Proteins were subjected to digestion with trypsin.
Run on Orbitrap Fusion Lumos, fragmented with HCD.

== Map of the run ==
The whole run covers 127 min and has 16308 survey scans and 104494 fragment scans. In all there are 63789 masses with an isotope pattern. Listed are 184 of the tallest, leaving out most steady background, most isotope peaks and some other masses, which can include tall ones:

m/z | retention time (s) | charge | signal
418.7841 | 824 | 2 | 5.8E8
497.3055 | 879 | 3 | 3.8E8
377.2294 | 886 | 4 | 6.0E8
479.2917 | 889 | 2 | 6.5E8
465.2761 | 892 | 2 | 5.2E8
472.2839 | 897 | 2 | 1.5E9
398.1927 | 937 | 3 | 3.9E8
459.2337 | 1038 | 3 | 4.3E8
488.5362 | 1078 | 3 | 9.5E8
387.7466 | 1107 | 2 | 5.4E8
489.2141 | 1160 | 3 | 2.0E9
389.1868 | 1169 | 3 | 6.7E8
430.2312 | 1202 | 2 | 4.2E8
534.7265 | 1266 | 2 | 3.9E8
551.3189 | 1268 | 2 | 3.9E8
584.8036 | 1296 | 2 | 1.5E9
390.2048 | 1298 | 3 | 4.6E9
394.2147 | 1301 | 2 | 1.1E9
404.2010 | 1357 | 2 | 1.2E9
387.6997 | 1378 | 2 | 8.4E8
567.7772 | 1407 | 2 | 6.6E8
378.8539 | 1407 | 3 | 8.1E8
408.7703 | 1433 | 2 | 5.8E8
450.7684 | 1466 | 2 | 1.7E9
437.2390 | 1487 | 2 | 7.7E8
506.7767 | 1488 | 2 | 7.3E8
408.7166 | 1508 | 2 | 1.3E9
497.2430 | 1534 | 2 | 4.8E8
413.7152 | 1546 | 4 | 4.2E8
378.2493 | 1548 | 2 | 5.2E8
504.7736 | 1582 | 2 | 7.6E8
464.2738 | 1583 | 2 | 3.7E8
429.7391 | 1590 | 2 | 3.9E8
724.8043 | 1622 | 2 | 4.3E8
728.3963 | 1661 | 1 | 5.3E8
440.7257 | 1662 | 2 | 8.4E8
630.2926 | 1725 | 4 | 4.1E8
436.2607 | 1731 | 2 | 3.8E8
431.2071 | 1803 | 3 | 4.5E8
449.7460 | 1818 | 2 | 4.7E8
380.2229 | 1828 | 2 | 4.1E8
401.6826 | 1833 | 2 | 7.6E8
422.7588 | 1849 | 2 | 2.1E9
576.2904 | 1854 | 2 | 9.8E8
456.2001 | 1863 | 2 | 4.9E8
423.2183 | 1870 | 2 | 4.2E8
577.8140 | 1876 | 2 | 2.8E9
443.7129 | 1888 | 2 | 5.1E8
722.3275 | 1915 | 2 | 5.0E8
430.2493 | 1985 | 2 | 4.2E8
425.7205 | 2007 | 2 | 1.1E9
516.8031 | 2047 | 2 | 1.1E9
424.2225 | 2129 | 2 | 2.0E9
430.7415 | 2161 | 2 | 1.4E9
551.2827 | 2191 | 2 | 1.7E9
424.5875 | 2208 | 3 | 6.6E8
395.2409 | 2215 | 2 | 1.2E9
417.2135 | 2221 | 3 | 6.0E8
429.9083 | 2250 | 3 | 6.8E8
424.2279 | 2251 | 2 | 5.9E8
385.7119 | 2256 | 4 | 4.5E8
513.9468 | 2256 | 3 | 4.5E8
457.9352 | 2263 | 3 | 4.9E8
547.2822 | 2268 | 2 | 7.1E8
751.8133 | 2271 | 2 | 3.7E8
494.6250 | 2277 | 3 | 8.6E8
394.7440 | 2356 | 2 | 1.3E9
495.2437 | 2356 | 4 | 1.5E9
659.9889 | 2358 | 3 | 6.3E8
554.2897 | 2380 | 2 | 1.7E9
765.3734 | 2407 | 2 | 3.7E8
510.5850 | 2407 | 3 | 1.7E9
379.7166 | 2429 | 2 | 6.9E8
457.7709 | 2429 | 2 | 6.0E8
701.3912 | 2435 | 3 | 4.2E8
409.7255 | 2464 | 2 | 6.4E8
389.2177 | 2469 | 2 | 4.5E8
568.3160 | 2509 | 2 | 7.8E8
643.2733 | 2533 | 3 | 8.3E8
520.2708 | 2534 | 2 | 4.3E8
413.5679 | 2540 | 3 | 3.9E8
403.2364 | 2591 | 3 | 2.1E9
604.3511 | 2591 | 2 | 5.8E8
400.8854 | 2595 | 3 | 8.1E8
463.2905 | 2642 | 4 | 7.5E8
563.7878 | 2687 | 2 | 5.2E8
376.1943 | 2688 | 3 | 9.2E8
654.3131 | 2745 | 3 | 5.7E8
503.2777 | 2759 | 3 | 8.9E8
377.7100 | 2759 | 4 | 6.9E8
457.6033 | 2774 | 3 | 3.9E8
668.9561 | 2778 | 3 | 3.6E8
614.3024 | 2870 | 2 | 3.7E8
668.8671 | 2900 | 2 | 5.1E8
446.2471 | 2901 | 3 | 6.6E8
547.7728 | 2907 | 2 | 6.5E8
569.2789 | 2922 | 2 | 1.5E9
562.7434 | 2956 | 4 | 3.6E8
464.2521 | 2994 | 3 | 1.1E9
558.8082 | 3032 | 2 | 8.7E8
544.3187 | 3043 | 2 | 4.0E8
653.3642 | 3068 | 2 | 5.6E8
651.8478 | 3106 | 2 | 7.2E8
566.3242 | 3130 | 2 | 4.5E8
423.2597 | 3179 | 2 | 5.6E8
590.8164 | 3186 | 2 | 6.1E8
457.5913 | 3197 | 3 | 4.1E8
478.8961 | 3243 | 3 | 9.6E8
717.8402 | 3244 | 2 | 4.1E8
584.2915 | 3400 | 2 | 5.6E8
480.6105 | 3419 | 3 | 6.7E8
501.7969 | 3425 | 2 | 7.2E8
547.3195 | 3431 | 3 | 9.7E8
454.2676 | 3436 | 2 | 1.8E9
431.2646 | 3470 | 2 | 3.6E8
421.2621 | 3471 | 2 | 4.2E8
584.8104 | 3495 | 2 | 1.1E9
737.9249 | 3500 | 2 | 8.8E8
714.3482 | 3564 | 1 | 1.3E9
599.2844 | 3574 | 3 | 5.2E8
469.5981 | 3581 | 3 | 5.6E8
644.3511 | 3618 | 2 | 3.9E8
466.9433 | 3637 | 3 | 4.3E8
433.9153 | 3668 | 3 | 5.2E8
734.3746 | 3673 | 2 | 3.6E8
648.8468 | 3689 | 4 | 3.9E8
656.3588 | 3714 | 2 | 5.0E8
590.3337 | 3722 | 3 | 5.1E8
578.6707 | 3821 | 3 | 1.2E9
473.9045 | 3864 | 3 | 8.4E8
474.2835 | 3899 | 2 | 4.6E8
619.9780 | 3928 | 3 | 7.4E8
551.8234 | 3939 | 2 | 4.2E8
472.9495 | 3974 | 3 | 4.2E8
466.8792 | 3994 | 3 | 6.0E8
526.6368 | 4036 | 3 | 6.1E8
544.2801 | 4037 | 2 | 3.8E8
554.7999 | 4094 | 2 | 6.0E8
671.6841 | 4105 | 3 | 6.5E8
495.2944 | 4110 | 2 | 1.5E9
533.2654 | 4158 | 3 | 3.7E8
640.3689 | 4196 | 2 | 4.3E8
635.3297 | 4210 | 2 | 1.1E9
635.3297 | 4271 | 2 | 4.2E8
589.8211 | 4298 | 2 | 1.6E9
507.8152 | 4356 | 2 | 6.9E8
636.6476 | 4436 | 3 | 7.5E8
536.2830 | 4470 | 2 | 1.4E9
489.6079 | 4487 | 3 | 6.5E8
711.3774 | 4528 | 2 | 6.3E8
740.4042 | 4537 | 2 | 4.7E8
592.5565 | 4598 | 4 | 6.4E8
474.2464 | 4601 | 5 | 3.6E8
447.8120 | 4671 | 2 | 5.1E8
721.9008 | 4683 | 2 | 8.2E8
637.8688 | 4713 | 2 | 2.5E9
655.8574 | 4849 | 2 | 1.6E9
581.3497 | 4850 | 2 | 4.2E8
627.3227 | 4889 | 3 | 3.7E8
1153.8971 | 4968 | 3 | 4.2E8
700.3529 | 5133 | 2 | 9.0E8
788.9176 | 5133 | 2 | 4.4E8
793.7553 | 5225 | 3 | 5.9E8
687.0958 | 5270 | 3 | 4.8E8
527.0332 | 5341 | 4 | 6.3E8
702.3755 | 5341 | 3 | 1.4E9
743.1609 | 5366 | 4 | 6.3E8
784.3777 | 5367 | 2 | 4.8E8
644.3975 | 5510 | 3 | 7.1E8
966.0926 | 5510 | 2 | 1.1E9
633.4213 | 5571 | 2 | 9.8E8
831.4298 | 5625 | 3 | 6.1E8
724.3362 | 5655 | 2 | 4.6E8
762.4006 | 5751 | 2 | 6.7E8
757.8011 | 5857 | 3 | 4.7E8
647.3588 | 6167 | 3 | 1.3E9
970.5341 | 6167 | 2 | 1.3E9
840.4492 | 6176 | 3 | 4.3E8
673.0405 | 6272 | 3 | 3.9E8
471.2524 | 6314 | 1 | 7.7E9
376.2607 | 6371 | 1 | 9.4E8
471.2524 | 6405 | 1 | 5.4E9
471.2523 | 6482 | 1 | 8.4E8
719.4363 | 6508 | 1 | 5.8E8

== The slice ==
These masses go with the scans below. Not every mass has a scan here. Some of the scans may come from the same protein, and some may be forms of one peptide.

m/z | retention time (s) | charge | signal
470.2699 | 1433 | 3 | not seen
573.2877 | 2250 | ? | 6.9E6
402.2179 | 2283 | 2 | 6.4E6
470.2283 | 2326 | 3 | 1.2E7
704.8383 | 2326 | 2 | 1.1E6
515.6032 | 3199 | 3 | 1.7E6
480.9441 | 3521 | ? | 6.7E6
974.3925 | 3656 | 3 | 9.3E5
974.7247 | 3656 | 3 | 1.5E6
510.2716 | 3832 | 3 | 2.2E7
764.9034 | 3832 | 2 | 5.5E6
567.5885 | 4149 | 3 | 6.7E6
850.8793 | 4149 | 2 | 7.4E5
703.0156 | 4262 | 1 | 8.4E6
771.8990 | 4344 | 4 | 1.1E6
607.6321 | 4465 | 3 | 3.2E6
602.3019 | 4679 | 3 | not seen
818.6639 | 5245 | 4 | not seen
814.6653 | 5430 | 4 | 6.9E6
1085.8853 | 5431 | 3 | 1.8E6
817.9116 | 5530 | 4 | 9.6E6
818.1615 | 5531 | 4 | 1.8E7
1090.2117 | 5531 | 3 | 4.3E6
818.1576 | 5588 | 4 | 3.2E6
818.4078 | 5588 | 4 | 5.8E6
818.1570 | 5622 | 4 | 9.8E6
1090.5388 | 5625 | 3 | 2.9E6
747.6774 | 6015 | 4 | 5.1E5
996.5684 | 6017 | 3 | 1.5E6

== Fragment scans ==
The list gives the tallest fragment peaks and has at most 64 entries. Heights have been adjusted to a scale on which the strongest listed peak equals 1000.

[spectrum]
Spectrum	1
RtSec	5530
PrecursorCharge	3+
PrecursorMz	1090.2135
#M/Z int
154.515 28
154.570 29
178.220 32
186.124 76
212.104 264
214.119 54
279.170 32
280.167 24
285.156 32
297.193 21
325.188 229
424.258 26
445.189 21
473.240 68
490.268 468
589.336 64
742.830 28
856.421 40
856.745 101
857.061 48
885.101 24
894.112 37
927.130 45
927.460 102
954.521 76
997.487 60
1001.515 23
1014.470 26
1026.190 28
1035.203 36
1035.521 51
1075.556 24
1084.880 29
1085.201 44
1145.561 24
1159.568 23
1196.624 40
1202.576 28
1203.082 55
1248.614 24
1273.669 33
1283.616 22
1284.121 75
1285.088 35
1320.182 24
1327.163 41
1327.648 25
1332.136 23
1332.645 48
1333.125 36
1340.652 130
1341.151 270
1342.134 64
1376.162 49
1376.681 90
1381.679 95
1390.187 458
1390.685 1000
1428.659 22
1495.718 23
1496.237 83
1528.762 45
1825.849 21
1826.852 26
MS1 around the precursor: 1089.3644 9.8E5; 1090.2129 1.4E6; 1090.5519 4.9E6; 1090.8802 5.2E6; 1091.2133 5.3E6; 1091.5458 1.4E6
Hits:
* NVAC[+57.0215]WFVHNNGQGLIDGIHRDYIVPNLF (confidence 90%)
Explained peaks:
1390.685: b24^2 isotope
490.268: y4
1390.187: b24^2
1341.151: b23^2 isotope
325.188: int(PNL)
1340.652: b23^2
1381.679: b24-17^2
186.124: a2
1284.121: b22^2
473.240: y4-17
589.336: y5
1203.082: b21^2 isotope
214.119: b2
1332.645: b23-17^2 isotope
1196.624: y21^2
1273.669: y10
285.156: b3
279.170: y2
1202.576: b21^2
742.830: b13^2
1826.852: b16 isotope
424.258: int(IVPN)
1014.470: b8
1332.136: b23-17^2
1495.718: b26^2
445.189: b4
1825.849: b16

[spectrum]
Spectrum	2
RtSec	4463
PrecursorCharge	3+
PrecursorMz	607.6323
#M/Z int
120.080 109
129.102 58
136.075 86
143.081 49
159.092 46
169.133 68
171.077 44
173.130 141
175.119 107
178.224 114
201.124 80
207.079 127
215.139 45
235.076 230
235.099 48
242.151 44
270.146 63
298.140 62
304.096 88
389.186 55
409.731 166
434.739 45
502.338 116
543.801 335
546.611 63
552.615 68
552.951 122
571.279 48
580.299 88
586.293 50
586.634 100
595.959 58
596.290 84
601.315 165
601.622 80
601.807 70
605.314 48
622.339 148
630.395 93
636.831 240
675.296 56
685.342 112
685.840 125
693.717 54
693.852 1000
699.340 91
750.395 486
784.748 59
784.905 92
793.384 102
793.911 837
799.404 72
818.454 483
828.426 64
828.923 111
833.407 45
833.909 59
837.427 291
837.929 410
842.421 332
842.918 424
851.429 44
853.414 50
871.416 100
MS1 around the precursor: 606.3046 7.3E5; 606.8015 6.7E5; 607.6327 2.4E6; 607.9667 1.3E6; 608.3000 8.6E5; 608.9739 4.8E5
Hits:
* M[+15.9949]SSINADFAFNLYRR (confidence 99%)
Explained peaks:
693.852: y11^2
793.911: y13^2
750.395: y12^2
837.929: y14^2 isotope
543.801: y8^2
837.427: y14^2
636.831: y10^2
235.076: b2
601.315: y9^2
173.130: int(SI-28)
207.079: a2
685.840: y11-17^2 isotope
685.342: y11-17^2
828.923: y14-18^2 isotope
120.080: immonium F
175.119: y1
784.905: y13-18^2
304.096: b3-18
136.075: immonium Y
201.124: int(SI)
828.426: y14-18^2
171.077: b2-64

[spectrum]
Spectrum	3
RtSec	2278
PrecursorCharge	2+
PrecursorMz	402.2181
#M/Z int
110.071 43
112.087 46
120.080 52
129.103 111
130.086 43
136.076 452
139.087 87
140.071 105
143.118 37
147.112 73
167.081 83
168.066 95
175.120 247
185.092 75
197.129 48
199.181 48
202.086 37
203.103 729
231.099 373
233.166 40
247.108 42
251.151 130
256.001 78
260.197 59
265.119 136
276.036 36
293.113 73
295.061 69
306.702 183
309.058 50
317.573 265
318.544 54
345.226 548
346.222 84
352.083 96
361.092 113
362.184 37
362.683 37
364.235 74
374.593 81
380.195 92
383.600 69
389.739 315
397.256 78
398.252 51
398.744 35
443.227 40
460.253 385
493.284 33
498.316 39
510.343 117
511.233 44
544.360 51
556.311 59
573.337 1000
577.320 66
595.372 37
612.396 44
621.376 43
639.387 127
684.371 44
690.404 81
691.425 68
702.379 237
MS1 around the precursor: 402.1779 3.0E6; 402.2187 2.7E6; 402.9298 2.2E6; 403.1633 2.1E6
Hits:
* TELDGLR (confidence 98%)
Explained peaks:
573.337: y5
203.103: a2
345.226: y3
460.253: y4
231.099: b2
175.120: y1
702.379: y6
556.311: y5-17
112.087: immonium R-17
684.371: y6-18
443.227: y4-17

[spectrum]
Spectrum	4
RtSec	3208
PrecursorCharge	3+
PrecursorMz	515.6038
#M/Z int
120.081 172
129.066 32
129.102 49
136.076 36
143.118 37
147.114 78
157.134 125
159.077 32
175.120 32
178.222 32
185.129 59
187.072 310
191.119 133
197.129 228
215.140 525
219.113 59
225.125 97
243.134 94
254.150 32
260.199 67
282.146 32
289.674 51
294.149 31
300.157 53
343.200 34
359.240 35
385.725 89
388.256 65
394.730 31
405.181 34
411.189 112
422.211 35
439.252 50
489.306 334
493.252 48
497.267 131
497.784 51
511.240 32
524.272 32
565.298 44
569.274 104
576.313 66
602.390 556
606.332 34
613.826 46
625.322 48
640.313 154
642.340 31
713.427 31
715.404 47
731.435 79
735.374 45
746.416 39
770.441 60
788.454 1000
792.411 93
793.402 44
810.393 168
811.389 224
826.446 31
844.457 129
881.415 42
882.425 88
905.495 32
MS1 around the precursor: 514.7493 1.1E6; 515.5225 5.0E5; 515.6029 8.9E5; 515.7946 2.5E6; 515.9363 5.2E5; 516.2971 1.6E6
Hits:
* LNHQLEGLAFQM[+15.9949]K (confidence 90%)
Explained peaks:
120.081: immonium F
640.313: y5
569.274: y4
792.411: b7
147.114: y1
576.313: y5-64
129.102: y1-18
493.252: b4
735.374: b6
793.402: y7-17
422.211: y3
405.181: y3-17
606.332: b5
905.495: b8
294.149: y2
Probable second peptide in the scan: EIGELTQLK (2+), giving b2 243.134, y2 260.199, b3 300.157, y3 388.256, y4 489.306, y5 602.390, y6 731.435, y7 788.454

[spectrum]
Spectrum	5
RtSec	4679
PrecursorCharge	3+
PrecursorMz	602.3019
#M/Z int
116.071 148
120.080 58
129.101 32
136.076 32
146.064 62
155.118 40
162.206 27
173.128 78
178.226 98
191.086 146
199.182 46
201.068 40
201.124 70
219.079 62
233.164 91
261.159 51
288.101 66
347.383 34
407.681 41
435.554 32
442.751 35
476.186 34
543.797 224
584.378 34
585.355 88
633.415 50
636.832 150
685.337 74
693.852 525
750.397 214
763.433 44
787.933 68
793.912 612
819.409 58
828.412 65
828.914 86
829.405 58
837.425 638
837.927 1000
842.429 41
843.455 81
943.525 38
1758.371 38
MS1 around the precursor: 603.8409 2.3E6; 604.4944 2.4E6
Compared with scan 2, the neutral mass is about 15.99 Da lighter. The peaks in common include that scan's y8^2, y10^2, y11^2, y12^2, y13^2 and y14^2. Shifted by that mass: that scan's b2 to 219.079.
Hits:
* MSSINADFAFNLYRR (confidence 90%)
Explained peaks:
837.927: y14^2 isotope
837.425: y14^2
793.912: y13^2
693.852: y11^2
543.797: y8^2
750.397: y12^2
636.832: y10^2
191.086: a2
828.914: y14-17^2
173.128: int(SI-28)
685.337: y11-17^2
201.124: int(SI)
288.101: b3-18
828.412: y14-18^2
219.079: b2
120.080: immonium F
201.068: b2-18
136.076: immonium Y

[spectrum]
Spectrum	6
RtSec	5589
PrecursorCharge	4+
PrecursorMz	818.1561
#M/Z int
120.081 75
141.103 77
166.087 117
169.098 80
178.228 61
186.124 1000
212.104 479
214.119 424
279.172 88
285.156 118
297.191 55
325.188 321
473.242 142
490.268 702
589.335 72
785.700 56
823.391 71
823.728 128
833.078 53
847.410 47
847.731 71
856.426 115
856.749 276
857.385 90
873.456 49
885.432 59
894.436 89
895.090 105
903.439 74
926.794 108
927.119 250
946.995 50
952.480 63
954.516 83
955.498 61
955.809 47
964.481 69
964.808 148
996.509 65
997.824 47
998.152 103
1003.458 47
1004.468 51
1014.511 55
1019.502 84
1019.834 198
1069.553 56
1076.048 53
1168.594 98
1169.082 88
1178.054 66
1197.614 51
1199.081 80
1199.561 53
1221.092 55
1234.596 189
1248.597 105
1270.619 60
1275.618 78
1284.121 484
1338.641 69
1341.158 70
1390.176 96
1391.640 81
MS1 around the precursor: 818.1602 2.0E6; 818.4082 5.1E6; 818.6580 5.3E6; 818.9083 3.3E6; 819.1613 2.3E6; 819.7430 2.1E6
Compared with scan 1, this peptide measures about 0.98 Da heavier. The peaks in common include that scan's b2, b3, y2, y4 and y5. Shifted by that mass, divided by the ion's charge: that scan's b23^2 to 1341.158.
Hits:
* NVAC[+57.0215]WFVHNN[+0.9840]GQGLIDGIHRDYIVPNLF (confidence 60%)
* NVAC[+57.0215]WFVHN[+0.9840]NGQGLIDGIHRDYIVPNLF (confidence 10%)
* NVAC[+57.0215]WFVHNNGQGLIDGIHR[+0.9840]DYIVPNLF (confidence 10%)
* something unlisted (confidence 20%)
The site of the modification is ambiguous.
Explained peaks under the best match:
186.124: a2
490.268: y4
214.119: b2
325.188: int(PNL)
1019.834: y26^3 isotope
473.242: y4-17
285.156: b3
166.087: y1
998.152: b26^3 isotope
894.436: b23^3
279.172: y2
1019.502: y26^3
120.081: immonium F
589.335: y5
1341.158: b23^2
847.410: b15-18^2
997.824: b26^3

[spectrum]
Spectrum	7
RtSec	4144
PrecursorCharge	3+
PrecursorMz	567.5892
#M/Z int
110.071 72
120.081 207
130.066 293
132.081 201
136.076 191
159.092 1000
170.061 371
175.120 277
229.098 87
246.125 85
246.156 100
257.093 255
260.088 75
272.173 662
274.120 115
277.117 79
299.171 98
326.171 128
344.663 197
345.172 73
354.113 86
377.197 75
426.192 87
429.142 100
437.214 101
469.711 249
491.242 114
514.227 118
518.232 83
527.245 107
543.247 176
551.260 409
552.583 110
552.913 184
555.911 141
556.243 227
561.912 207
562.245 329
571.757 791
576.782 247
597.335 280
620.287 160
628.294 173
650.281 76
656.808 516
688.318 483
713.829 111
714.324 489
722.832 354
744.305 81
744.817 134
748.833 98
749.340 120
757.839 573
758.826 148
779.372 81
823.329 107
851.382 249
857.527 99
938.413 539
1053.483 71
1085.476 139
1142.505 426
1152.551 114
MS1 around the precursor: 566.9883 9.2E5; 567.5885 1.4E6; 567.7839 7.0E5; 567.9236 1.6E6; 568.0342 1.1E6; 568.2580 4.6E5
Hits:
* WSDGLGFSYHNFDR (confidence 99%)
Explained peaks:
159.092: immonium W
571.757: y9^2
757.839: y13^2
938.413: y7
656.808: y11^2
714.324: y12^2
688.318: y5
1142.505: y9
551.260: y4
562.245: int(YHNF)
175.120: y1
851.382: y6
469.711: y7^2
120.081: immonium F
561.912: precursor-17^3
344.663: y5^2
136.076: immonium Y
543.247: y8^2
628.294: y10^2
1085.476: y8
749.340: y13-18^2 isotope
274.120: b2
437.214: y3
748.833: y13-18^2
426.192: y6^2
246.125: a2
260.088: int(SDG)
110.071: immonium H

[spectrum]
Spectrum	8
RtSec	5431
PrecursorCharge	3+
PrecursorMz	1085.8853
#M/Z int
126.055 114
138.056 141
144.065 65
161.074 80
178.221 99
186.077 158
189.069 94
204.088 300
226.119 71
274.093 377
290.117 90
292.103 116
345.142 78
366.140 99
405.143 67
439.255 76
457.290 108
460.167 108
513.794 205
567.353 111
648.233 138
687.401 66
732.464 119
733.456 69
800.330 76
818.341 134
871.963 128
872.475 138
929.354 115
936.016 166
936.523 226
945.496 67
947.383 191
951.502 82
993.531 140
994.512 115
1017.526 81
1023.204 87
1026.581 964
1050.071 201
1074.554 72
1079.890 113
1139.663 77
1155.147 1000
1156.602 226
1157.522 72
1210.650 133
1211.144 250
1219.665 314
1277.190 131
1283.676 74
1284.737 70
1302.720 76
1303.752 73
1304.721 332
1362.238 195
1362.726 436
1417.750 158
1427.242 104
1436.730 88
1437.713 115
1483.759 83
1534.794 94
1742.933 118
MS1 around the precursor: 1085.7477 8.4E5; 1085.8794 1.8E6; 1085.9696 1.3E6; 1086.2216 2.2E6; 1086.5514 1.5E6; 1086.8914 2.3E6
Hits:
* GMTDQDGLEPIIDKPLDDYLPLEMVGPRK (confidence 99%)
Explained peaks:
1155.147: y20^2
1026.581: y9
1304.721: y23^2
1219.665: y21^2
1211.144: y21-17^2
936.523: y16^2 isotope
513.794: y9^2
1050.071: y18^2
1362.238: y24^2
947.383: b9
936.016: y16^2
1417.750: y12
993.531: y17^2
648.233: b6
818.341: b8
1210.650: y21-18^2
871.963: y15^2
1742.933: y15
929.354: b9-18
1079.890: precursor-18^3
567.353: int(PIIDK)
457.290: y4
460.167: int(TDQD)
189.069: b2
290.117: b3
1023.204: y27^3
1483.759: y26^2
161.074: a2
345.142: int(TDQ)
1139.663: y10
439.255: int(PIID)
1302.720: y11
800.330: b8-18
1157.522: b11
1284.737: y11-18
405.143: b4
687.401: y6

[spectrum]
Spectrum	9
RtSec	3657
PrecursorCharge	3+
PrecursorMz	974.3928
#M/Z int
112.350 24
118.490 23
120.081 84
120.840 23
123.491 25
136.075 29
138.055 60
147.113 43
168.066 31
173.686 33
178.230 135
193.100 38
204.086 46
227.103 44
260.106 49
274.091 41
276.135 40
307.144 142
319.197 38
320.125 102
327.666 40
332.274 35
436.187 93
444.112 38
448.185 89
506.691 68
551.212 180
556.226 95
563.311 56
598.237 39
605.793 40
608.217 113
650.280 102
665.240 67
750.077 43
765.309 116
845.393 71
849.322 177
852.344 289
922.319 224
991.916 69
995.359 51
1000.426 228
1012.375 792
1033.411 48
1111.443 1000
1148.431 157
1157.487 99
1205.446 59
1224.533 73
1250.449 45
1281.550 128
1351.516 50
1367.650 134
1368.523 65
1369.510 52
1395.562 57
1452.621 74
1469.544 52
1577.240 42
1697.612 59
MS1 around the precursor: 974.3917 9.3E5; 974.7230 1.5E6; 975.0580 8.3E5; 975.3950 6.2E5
Hits:
* DGFQC[+57.0215]GPC[+57.0215]PEGYTGNGIVC[+57.0215]SDVDEC[+57.0215]K (confidence 99%)
Explained peaks:
1111.443: y9
1012.375: y8
852.344: y7
1000.426: y18^2
922.319: b8
551.212: y4
1148.431: b10
307.144: y2
1281.550: y11
765.309: y6
608.217: b5
650.280: y5
320.125: b3
1157.487: y21^2
556.226: y9^2
436.187: y3
448.185: b4
120.081: immonium F
1452.621: y13
1224.533: y10
991.916: y18-17^2
506.691: y8^2
665.240: b6
1368.523: b12
1205.446: b11
1697.612: b16
1469.544: b13
995.359: y8-17
260.106: int(VC[+57.0215])
227.103: int(PE)
147.113: y1
276.135: int(FQ)
136.075: immonium Y

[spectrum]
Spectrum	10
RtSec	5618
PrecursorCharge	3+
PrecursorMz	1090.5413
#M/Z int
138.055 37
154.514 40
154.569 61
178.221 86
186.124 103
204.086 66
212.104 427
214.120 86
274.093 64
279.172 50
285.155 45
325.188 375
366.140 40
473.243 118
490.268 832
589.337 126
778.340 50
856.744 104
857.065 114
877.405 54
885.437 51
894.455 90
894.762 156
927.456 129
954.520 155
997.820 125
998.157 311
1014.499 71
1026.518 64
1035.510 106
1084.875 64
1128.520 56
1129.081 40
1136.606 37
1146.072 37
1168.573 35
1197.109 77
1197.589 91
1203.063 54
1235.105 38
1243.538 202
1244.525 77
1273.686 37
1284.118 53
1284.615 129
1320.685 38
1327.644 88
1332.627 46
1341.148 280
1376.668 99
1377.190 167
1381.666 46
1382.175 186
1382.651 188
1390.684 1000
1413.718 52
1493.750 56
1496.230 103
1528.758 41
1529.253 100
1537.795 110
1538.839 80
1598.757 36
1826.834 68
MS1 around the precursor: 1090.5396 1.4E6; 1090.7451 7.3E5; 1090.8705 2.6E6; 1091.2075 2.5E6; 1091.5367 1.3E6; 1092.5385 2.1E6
Against scan 1, the neutral mass is about 0.98 Da heavier. The peaks in common include scan 1's b2, b3, y2, y4, y5 and y10. Shifted by that mass, divided by the ion's charge: scan 1's b16 to 1826.834, b21^2 to 1203.063, b22^2 to 1284.615, b23^2 to 1341.148, b24^2 to 1390.684.
Hits:
* NVAC[+57.0215]WFVHNN[+0.9840]GQGLIDGIHRDYIVPNLF (confidence 95%)
Explained peaks:
1390.684: b24^2
490.268: y4
212.104: int(PN)
325.188: int(PNL)
1341.148: b23^2
1243.538: b10
1382.175: b24-17^2
1284.615: b22^2
589.337: y5
473.243: y4-17
186.124: a2
1496.230: b26^2
1529.253: y26^2 isotope
214.120: b2
1197.109: y21^2
1826.834: b16
1084.875: precursor-17^3
1128.520: b9
877.405: b7
1203.063: b21^2
279.172: y2
778.340: b6
1381.666: b24-18^2
1332.627: b23-17^2
285.155: b3
1528.758: y26^2
1273.686: y10
1136.606: y9

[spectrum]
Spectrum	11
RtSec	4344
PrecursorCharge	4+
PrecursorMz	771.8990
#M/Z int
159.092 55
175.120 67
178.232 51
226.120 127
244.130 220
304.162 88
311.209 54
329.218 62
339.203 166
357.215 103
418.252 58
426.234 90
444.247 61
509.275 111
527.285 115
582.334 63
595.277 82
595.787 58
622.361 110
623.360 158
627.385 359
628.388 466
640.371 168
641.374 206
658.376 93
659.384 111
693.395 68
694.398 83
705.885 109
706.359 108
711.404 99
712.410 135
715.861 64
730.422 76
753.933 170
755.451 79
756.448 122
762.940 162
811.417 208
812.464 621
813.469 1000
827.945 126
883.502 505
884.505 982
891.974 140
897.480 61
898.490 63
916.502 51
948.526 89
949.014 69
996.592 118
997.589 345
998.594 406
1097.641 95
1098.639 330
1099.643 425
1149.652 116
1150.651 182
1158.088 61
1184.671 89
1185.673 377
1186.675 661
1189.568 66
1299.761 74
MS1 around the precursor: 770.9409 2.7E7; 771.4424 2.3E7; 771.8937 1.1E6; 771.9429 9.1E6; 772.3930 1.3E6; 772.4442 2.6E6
Hits:
* HLHAQALSDSEIQLMWQRPEAAAGPISK (confidence 60%)
* something unlisted (confidence 40%)
Explained peaks:
891.974: y16^2
827.945: y15^2
705.885: y13^2
948.526: y17^2
1189.568: b11
715.861: b13^2
329.218: y3-18
159.092: immonium W
Probable second peptide in the scan: AATLSTLAGQPLLER (2+), giving y1 175.120, b3 244.130, y2 304.162, b4 357.215, b5 444.247, y5 627.385, y6 755.451, y7 812.464, y8 883.502, y9 996.592, y10 1097.641, y11 1184.671

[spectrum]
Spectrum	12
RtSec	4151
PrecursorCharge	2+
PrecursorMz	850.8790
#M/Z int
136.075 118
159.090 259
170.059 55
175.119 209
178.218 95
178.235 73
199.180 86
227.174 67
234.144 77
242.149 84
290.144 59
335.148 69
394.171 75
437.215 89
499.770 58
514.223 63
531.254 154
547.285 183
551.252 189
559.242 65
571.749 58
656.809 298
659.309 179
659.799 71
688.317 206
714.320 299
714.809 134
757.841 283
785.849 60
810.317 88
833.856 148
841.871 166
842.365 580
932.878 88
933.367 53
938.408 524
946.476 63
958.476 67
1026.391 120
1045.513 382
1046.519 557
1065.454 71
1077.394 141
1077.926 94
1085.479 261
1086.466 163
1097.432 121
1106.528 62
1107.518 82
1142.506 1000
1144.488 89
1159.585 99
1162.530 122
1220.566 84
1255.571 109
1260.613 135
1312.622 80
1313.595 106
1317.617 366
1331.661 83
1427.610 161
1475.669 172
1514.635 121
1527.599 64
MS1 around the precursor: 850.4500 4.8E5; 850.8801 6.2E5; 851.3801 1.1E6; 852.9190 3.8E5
Same neutral mass as scan 7, at another charge and at about the same time. The peaks in common include scan 7's y5, y7, y8, y9, y9^2, y11^2, y12^2 and y13^2.
Hits:
* WSDGLGFSYHNFDR (confidence 99%)
Explained peaks:
1142.506: y9
842.365: precursor-17^2
938.408: y7
714.320: y12^2
656.809: y11^2
757.841: y13^2
1085.479: y8
159.090: immonium W
175.119: y1
688.317: y5
551.252: y4
841.871: precursor-18^2
1427.610: y12
531.254: a5
136.075: immonium Y
1255.571: y10
437.215: y3
1312.622: y11
559.242: b5
290.144: y2
571.749: y9^2

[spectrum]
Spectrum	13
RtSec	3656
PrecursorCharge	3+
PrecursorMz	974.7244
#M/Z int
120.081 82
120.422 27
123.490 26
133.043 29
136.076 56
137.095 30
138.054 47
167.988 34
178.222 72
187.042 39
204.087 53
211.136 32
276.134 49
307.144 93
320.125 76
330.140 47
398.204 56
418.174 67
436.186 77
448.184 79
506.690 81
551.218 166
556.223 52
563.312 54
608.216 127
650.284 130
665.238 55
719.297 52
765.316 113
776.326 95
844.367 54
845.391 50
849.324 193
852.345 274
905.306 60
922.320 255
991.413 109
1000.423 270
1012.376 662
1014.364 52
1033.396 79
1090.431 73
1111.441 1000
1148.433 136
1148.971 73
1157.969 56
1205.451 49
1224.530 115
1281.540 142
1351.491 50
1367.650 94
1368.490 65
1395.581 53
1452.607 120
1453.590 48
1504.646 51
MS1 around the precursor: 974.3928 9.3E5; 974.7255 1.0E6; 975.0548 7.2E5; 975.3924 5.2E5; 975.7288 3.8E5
Hits:
* DGFQC[+57.0215]GPC[+57.0215]PEGYTGNGIVC[+57.0215]SDVDEC[+57.0215]K as its M+1 isotope (confidence 99%)
Explained peaks:
1111.441: y9
1012.376: y8
852.345: y7
1000.423: y18^2
922.320: b8
551.218: y4
1281.540: y11
1148.433: b10
650.284: y5
608.216: b5
1452.607: y13
1224.530: y10
765.316: y6
991.413: y18-18^2
307.144: y2
120.081: immonium F
506.690: y8^2
448.184: b4
436.186: y3
320.125: b3
1148.971: y21-17^2
418.174: y3-18
1368.490: b12
905.306: b8-17
136.076: immonium Y
665.238: b6
1395.581: y12
556.223: y9^2
1351.491: b12-17
1205.451: b11
276.134: int(FQ)
330.140: int(TGNG)
133.043: immonium C(cam)

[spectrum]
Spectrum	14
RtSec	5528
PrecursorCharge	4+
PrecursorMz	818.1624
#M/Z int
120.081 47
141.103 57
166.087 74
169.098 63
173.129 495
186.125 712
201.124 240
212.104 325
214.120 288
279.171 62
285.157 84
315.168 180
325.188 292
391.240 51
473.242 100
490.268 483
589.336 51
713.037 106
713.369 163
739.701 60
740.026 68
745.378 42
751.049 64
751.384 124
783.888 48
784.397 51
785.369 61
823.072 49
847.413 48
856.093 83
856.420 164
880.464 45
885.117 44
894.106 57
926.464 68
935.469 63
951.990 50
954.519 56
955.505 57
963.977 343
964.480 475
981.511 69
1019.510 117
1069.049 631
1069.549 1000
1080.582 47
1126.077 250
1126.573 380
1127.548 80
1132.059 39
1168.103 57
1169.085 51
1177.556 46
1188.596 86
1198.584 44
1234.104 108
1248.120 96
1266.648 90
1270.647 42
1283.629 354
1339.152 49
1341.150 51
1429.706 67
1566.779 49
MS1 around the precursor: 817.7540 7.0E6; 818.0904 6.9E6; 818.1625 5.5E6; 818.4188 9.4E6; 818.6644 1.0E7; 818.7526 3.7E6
Hits:
* NVAC[+57.0215]WFVHNNGQGLIDGIHRDYIVPNLF as its M+1 isotope (confidence 70%)
* NVAC[+57.0215]WFVHNN[+0.9840]GQGLIDGIHRDYIVPNLF (confidence 15%)
* something unlisted (confidence 15%)
Either deamidation, or the instrument picked a heavier isotope.
Explained peaks under the best match:
186.125: a2
490.268: y4
325.188: int(PNL)
214.120: b2
473.242: y4-17
285.157: b3
166.087: y1
1429.706: b25-18^2
279.171: y2
894.106: b23^3
589.336: y5
120.081: immonium F

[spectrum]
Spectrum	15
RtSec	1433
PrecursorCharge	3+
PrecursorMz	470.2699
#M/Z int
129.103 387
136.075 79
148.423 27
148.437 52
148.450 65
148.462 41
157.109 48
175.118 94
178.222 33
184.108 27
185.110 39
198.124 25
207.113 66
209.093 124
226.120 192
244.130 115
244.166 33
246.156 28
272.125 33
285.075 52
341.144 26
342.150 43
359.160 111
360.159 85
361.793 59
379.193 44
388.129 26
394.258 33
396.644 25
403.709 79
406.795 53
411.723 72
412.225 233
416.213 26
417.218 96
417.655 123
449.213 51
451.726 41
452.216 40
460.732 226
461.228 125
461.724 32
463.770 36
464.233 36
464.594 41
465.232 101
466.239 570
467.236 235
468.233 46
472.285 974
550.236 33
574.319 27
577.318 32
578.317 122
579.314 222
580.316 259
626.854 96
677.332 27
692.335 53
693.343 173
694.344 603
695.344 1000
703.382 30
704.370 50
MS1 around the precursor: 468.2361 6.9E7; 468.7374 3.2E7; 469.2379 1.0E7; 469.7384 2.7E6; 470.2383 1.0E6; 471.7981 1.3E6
Hits:
* RPPDPAHRPLPR (confidence 90%)
Explained peaks:
472.285: y8^2
466.239: b4
578.317: y10^2
626.854: y11^2
175.118: y1
449.213: b4-17
157.109: y1-18
464.594: precursor-17^3
463.770: y8-17^2

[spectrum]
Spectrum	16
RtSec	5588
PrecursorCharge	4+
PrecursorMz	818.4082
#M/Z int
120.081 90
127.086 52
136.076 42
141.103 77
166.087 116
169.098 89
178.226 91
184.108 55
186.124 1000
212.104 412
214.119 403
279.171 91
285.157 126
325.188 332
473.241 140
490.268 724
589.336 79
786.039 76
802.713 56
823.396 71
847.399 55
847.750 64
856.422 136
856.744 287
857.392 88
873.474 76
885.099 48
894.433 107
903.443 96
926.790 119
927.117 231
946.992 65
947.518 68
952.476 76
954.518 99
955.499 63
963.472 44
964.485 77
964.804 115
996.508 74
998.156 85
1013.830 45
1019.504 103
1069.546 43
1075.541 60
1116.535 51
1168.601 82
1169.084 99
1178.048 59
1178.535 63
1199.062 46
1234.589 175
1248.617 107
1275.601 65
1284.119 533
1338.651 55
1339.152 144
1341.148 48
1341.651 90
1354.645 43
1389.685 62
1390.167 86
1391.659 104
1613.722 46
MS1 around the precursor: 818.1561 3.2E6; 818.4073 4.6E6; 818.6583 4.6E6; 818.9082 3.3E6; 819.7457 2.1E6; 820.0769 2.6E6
Hits:
* NVAC[+57.0215]WFVHNN[+0.9840]GQGLIDGIHRDYIVPNLF as its M+1 isotope (confidence 70%)
* NVAC[+57.0215]WFVHN[+0.9840]NGQGLIDGIHRDYIVPNLF as its M+1 isotope (confidence 15%)
* something unlisted (confidence 15%)
Explained peaks under the best match:
186.124: a2
490.268: y4
212.104: int(PN)
214.119: b2
325.188: int(PNL)
856.744: b22^3
473.241: y4-17
285.157: b3
166.087: y1
894.433: b23^3
1019.504: y26^3
279.171: y2
1341.651: b23^2 isotope
120.081: immonium F
589.336: y5
1275.601: b22-18^2
847.399: b15-18^2
184.108: int(PN-28)
1341.148: b23^2
136.076: immonium Y

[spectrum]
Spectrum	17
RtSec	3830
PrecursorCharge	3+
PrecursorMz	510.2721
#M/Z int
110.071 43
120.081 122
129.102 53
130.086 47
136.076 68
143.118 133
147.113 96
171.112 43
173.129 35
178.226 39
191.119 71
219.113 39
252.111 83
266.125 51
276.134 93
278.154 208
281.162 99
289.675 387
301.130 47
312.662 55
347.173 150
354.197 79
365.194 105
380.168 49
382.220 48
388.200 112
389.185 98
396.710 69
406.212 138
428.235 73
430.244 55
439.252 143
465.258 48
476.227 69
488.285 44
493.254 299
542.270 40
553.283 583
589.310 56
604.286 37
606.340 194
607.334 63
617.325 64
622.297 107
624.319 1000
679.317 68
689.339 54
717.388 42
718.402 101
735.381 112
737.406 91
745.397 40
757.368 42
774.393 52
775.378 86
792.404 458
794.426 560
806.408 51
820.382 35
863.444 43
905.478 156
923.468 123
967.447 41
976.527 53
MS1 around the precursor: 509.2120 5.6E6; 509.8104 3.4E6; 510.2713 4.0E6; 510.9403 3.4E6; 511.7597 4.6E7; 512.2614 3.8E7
Compared with scan 4, the neutral mass is about 16.00 Da lighter. Shared peaks include scan 4's b4, b5, b6, b7, b8 and y1. Moved by the same mass: that scan's y2 to 278.154, y3 to 406.212, y4 to 553.283, y5 to 624.319.
Hits:
* LNHQLEGLAFQMK (confidence 99%)
Explained peaks:
624.319: y5
553.283: y4
794.426: y7
792.404: b7
493.254: b4
278.154: y2
606.340: b5
905.478: b8
347.173: int(AFQ)
406.212: y3
143.118: int(GL-28)
923.468: y8
120.081: immonium F
735.381: b6
388.200: y3-18
365.194: b3
389.185: y3-17
147.113: y1
276.134: int(FQ)
737.406: y6
775.378: b7-17
252.111: int(NH)
191.119: int(AF-28)
476.227: b4-17
396.710: b7^2
617.325: b11-18^2
589.310: b5-17
312.662: y5^2
976.527: b9
129.102: y1-18
774.393: b7-18
266.125: int(HQ)
380.168: int(NHQ)
465.258: a4
130.086: y1-17
110.071: immonium H
171.112: int(GL)
219.113: int(AF)

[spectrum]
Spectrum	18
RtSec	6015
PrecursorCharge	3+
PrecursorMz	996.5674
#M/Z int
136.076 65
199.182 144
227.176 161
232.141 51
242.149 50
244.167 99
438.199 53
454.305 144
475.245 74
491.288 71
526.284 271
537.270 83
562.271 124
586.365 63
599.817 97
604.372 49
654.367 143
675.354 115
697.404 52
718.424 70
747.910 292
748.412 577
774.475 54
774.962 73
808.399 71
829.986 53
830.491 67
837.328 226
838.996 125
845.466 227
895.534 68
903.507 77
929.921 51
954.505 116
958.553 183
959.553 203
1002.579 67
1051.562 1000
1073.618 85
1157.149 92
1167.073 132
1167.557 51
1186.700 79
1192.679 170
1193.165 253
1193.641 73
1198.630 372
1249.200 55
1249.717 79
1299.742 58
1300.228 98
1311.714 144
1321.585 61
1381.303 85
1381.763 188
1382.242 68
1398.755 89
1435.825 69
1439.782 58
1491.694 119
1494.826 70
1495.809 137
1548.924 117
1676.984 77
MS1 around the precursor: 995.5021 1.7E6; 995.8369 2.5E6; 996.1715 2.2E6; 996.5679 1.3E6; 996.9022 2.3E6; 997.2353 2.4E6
Hits:
* LLYTLAVNTHPVLLQIFPGAEGWPLPK (confidence 99%)
Explained peaks:
1051.562: y10
1198.630: y11
526.284: y10^2
1192.679: y22^2
227.176: b2
199.182: a2
1311.714: y12
454.305: y4
838.996: b15^2
1548.924: b14
954.505: y9
244.167: y2
599.817: y11^2
1157.149: y21^2
1676.984: b15
774.962: b14^2
491.288: b4
718.424: b13^2
1435.825: b13
895.534: b16^2
830.491: b15-17^2
136.076: immonium Y
586.365: b5-18
1299.742: y24^2
1439.782: y13
1249.200: y23^2
774.475: b7
829.986: b15-18^2
697.404: y6
242.149: int(LQ)
604.372: b5
Probable second peptide in the scan: VAPIC[+57.0215]LPGTSSEYDPPENVLGLISGWGR (3+), giving y2 232.141, y4 475.245, b6 654.367, y8 845.466, y9 958.553

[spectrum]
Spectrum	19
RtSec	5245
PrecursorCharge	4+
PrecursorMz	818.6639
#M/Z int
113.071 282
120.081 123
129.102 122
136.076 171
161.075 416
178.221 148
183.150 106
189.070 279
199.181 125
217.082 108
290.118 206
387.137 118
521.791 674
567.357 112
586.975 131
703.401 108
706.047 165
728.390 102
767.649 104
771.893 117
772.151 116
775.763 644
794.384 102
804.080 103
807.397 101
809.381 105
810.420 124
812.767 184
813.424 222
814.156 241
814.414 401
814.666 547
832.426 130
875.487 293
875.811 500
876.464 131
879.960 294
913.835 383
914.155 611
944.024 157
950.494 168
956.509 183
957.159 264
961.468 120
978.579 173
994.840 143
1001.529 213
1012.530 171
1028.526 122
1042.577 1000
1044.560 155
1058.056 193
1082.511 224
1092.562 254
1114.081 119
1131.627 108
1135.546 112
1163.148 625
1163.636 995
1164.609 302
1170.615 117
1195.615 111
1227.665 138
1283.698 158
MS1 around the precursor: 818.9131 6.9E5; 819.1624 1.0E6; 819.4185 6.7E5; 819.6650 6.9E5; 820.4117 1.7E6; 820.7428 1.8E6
Relative to scan 8, the neutral mass is about 15.99 Da heavier. The peaks in common include that scan's b2 and b3. Moved by the same mass, divided by the ion's charge: that scan's y6 to 703.401, y9 to 1042.577, y9^2 to 521.791, y15^2 to 879.960, y16^2 to 944.024.
Hits:
* GMTDQDGLEPIIDKPLDDYLPLEM[+15.9949]VGPRK (confidence 90%)
Explained peaks:
1042.577: y9
521.791: y9^2
775.763: y20^3
1163.148: y20^2
814.666: precursor-17^4 isotope
161.075: a2
814.414: precursor-17^4
879.960: y15^2
875.487: y23^3
189.070: b2
814.156: precursor-18^4
1001.529: y17^2
290.118: b3
1058.056: y18^2
956.509: y25^3
978.579: y9-64
136.076: immonium Y
944.024: y16^2
994.840: y26^3
1227.665: y21^2
586.975: y15^3
832.426: y7
129.102: y1-18
1028.526: y27^3
387.137: b4-18
703.401: y6
217.082: int(TD)

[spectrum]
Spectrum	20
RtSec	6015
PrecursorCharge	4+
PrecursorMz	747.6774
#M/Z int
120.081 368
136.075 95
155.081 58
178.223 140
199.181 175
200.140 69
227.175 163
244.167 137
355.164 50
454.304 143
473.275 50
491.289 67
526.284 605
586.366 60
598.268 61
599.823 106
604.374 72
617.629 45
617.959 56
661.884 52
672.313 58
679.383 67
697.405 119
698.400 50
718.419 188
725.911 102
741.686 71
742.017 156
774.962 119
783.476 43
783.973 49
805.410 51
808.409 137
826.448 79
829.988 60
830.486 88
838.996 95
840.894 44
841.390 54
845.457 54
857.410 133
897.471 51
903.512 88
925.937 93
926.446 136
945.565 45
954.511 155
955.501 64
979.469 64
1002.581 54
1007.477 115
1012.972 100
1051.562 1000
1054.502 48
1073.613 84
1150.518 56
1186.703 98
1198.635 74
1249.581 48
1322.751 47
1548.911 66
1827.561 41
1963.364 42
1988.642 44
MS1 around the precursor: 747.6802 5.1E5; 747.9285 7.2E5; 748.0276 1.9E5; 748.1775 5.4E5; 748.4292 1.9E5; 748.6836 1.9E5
The same neutral mass as scan 18, in a different charge state and at about the same time. The peaks in common include scan 18's y2, y4, y6, y9, y10, y10^2, y11 and y11^2.
Hits:
* LLYTLAVNTHPVLLQIFPGAEGWPLPK (confidence 99%)
Explained peaks:
1051.562: y10
526.284: y10^2
120.081: immonium F
718.419: b13^2
199.181: a2
227.175: b2
954.511: y9
454.304: y4
244.167: y2
774.962: b14^2
697.405: y6
599.823: y11^2
838.996: b15^2
136.075: immonium Y
830.486: b15-17^2
826.448: y7
1198.635: y11
604.374: b5
491.289: b4
1548.911: b14
598.268: int(PGAEGW)
586.366: b5-18
829.988: b15-18^2
155.081: int(PG)
661.884: b12^2
897.471: y8
473.275: b4-18
355.164: int(PGAE)
1322.751: b12

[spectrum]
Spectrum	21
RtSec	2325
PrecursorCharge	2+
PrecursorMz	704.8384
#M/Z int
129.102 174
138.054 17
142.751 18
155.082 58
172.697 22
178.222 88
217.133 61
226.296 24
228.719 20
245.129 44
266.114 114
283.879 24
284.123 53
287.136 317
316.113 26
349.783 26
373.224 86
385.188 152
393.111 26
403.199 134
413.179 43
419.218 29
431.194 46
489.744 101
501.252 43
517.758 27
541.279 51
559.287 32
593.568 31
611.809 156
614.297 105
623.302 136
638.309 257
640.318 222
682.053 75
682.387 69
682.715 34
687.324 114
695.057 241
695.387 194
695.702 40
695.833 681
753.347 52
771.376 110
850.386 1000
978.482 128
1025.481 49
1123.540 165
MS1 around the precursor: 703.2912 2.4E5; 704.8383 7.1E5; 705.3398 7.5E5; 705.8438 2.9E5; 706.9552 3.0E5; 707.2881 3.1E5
Hits:
* EGPFKPDHYRY (confidence 99%)
Explained peaks:
850.386: y6
695.833: precursor-18^2
638.309: y4
640.318: y10^2
611.809: y9^2
403.199: a4
978.482: y7
266.114: b3-18
771.376: b7
614.297: b10^2
489.744: y7^2
373.224: int(PFK)
217.133: int(PF-28)
155.082: int(GP)
284.123: b3
753.347: b7-18
541.279: b5-18
431.194: b4
245.129: int(PF)
501.252: y3
413.179: b4-18
559.287: b5

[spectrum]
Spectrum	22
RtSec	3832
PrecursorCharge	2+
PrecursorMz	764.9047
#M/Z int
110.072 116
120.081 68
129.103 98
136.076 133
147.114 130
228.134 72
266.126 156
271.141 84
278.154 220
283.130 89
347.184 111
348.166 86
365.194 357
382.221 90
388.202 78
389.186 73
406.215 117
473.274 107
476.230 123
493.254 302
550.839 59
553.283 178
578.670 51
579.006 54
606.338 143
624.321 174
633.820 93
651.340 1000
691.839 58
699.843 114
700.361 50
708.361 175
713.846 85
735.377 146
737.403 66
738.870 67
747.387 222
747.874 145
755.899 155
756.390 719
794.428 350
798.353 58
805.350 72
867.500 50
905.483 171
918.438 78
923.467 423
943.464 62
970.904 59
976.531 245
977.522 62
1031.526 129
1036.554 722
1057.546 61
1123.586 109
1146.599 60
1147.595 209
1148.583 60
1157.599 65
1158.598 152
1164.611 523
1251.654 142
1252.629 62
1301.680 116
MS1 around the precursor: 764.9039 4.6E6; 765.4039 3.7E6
The same neutral mass as scan 17, in a different charge state and at about the same time. Recurring here: scan 17's y1, y2, y3, y4, y5, y6, y7 and y8.
Hits:
* LNHQLEGLAFQMK (confidence 99%)
Explained peaks:
651.340: y11^2
1036.554: y9
756.390: precursor-17^2
1164.611: y10
923.467: y8
365.194: b3
794.428: y7
493.254: b4
976.531: b9
278.154: y2
1147.595: y10-17
553.283: y4
708.361: y12^2
624.321: y5
905.483: b8
266.126: int(HQ)
755.899: precursor-18^2
735.377: b6
606.338: b5
1251.654: b11
147.114: y1
476.230: b4-17
406.215: y3
1301.680: y11
110.072: immonium H
699.843: y12-17^2
347.184: b3-18
1123.586: b10
129.103: y1-18
348.166: b3-17
388.202: y3-18
389.186: y3-17
228.134: b2
120.081: immonium F
737.403: y6
1146.599: y10-18

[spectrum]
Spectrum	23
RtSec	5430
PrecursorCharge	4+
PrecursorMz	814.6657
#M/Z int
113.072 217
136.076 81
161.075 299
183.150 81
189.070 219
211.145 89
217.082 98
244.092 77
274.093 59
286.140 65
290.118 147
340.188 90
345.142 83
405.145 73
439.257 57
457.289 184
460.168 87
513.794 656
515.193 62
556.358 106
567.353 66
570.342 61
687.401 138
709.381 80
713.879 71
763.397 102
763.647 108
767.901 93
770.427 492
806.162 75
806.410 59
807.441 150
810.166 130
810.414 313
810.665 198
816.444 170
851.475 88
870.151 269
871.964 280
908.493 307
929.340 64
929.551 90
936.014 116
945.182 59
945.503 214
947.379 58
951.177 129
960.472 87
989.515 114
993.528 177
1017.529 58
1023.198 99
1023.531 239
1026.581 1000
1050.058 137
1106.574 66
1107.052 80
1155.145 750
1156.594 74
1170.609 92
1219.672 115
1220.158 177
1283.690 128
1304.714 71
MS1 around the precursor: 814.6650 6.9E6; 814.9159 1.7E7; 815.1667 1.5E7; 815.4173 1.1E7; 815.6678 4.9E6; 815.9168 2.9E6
The same neutral mass as scan 8, at another charge and at about the same time. Recurring here: that scan's y9, y9^2, y15^2, y16^2, y17^2, y20^2, y23^2 and y27^3.
Hits:
* GMTDQDGLEPIIDKPLDDYLPLEMVGPRK (confidence 99%)
Explained peaks:
1026.581: y9
1155.145: y20^2
513.794: y9^2
770.427: y20^3
810.414: precursor-17^4
908.493: y24^3
161.075: a2
871.964: y15^2
870.151: y23^3
1023.531: y27^3 isotope
189.070: b2
810.665: precursor-17^4 isotope
457.289: y4
993.528: y17^2
816.444: y7
290.118: b3
687.401: y6
810.166: precursor-18^4
951.177: y25^3
936.014: y16^2
989.515: y26^3
556.358: y5
1023.198: y27^3
217.082: int(TD)
340.188: int(LEP)
211.145: int(PI)
460.168: int(TDQD)
345.142: int(TDQ)
136.076: immonium Y
183.150: int(PI-28)
709.381: y12^2
244.092: int(DQ)
405.145: b4
1304.714: y23^2
567.353: int(PIIDK)
286.140: int(DGL)
515.193: b5-18
570.342: y10^2
947.379: b9
439.257: int(PIID)

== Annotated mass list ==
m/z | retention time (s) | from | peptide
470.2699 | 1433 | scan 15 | RPPDPAHRPLPR
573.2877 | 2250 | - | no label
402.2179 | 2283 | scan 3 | TELDGLR
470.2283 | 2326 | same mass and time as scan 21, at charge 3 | EGPFKPDHYRY
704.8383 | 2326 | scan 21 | EGPFKPDHYRY
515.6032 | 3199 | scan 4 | LNHQLEGLAFQM[+15.9949]K
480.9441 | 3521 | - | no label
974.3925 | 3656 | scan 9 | DGFQC[+57.0215]GPC[+57.0215]PEGYTGNGIVC[+57.0215]SDVDEC[+57.0215]K
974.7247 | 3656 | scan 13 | DGFQC[+57.0215]GPC[+57.0215]PEGYTGNGIVC[+57.0215]SDVDEC[+57.0215]K as its M+1 isotope
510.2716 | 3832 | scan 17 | LNHQLEGLAFQMK
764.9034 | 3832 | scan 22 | LNHQLEGLAFQMK
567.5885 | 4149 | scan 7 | WSDGLGFSYHNFDR
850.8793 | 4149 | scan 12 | WSDGLGFSYHNFDR
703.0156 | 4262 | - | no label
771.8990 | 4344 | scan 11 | HLHAQALSDSEIQLMWQRPEAAAGPISK (uncertain)
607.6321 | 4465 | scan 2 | M[+15.9949]SSINADFAFNLYRR
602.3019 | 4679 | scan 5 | MSSINADFAFNLYRR
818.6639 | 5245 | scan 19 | GMTDQDGLEPIIDKPLDDYLPLEM[+15.9949]VGPRK
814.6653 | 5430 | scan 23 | GMTDQDGLEPIIDKPLDDYLPLEMVGPRK
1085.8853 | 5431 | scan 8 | GMTDQDGLEPIIDKPLDDYLPLEMVGPRK
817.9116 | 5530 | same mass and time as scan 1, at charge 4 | NVAC[+57.0215]WFVHNNGQGLIDGIHRDYIVPNLF
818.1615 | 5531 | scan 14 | NVAC[+57.0215]WFVHNNGQGLIDGIHRDYIVPNLF as its M+1 isotope (uncertain)
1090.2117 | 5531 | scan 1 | NVAC[+57.0215]WFVHNNGQGLIDGIHRDYIVPNLF
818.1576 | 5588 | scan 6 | NVAC[+57.0215]WFVHNN[+0.9840]GQGLIDGIHRDYIVPNLF (site uncertain)
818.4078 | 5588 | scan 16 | NVAC[+57.0215]WFVHNN[+0.9840]GQGLIDGIHRDYIVPNLF as its M+1 isotope (uncertain)
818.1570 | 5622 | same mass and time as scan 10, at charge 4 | NVAC[+57.0215]WFVHNN[+0.9840]GQGLIDGIHRDYIVPNLF
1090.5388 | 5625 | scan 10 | NVAC[+57.0215]WFVHNN[+0.9840]GQGLIDGIHRDYIVPNLF
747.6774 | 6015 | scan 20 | LLYTLAVNTHPVLLQIFPGAEGWPLPK
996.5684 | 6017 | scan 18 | LLYTLAVNTHPVLLQIFPGAEGWPLPK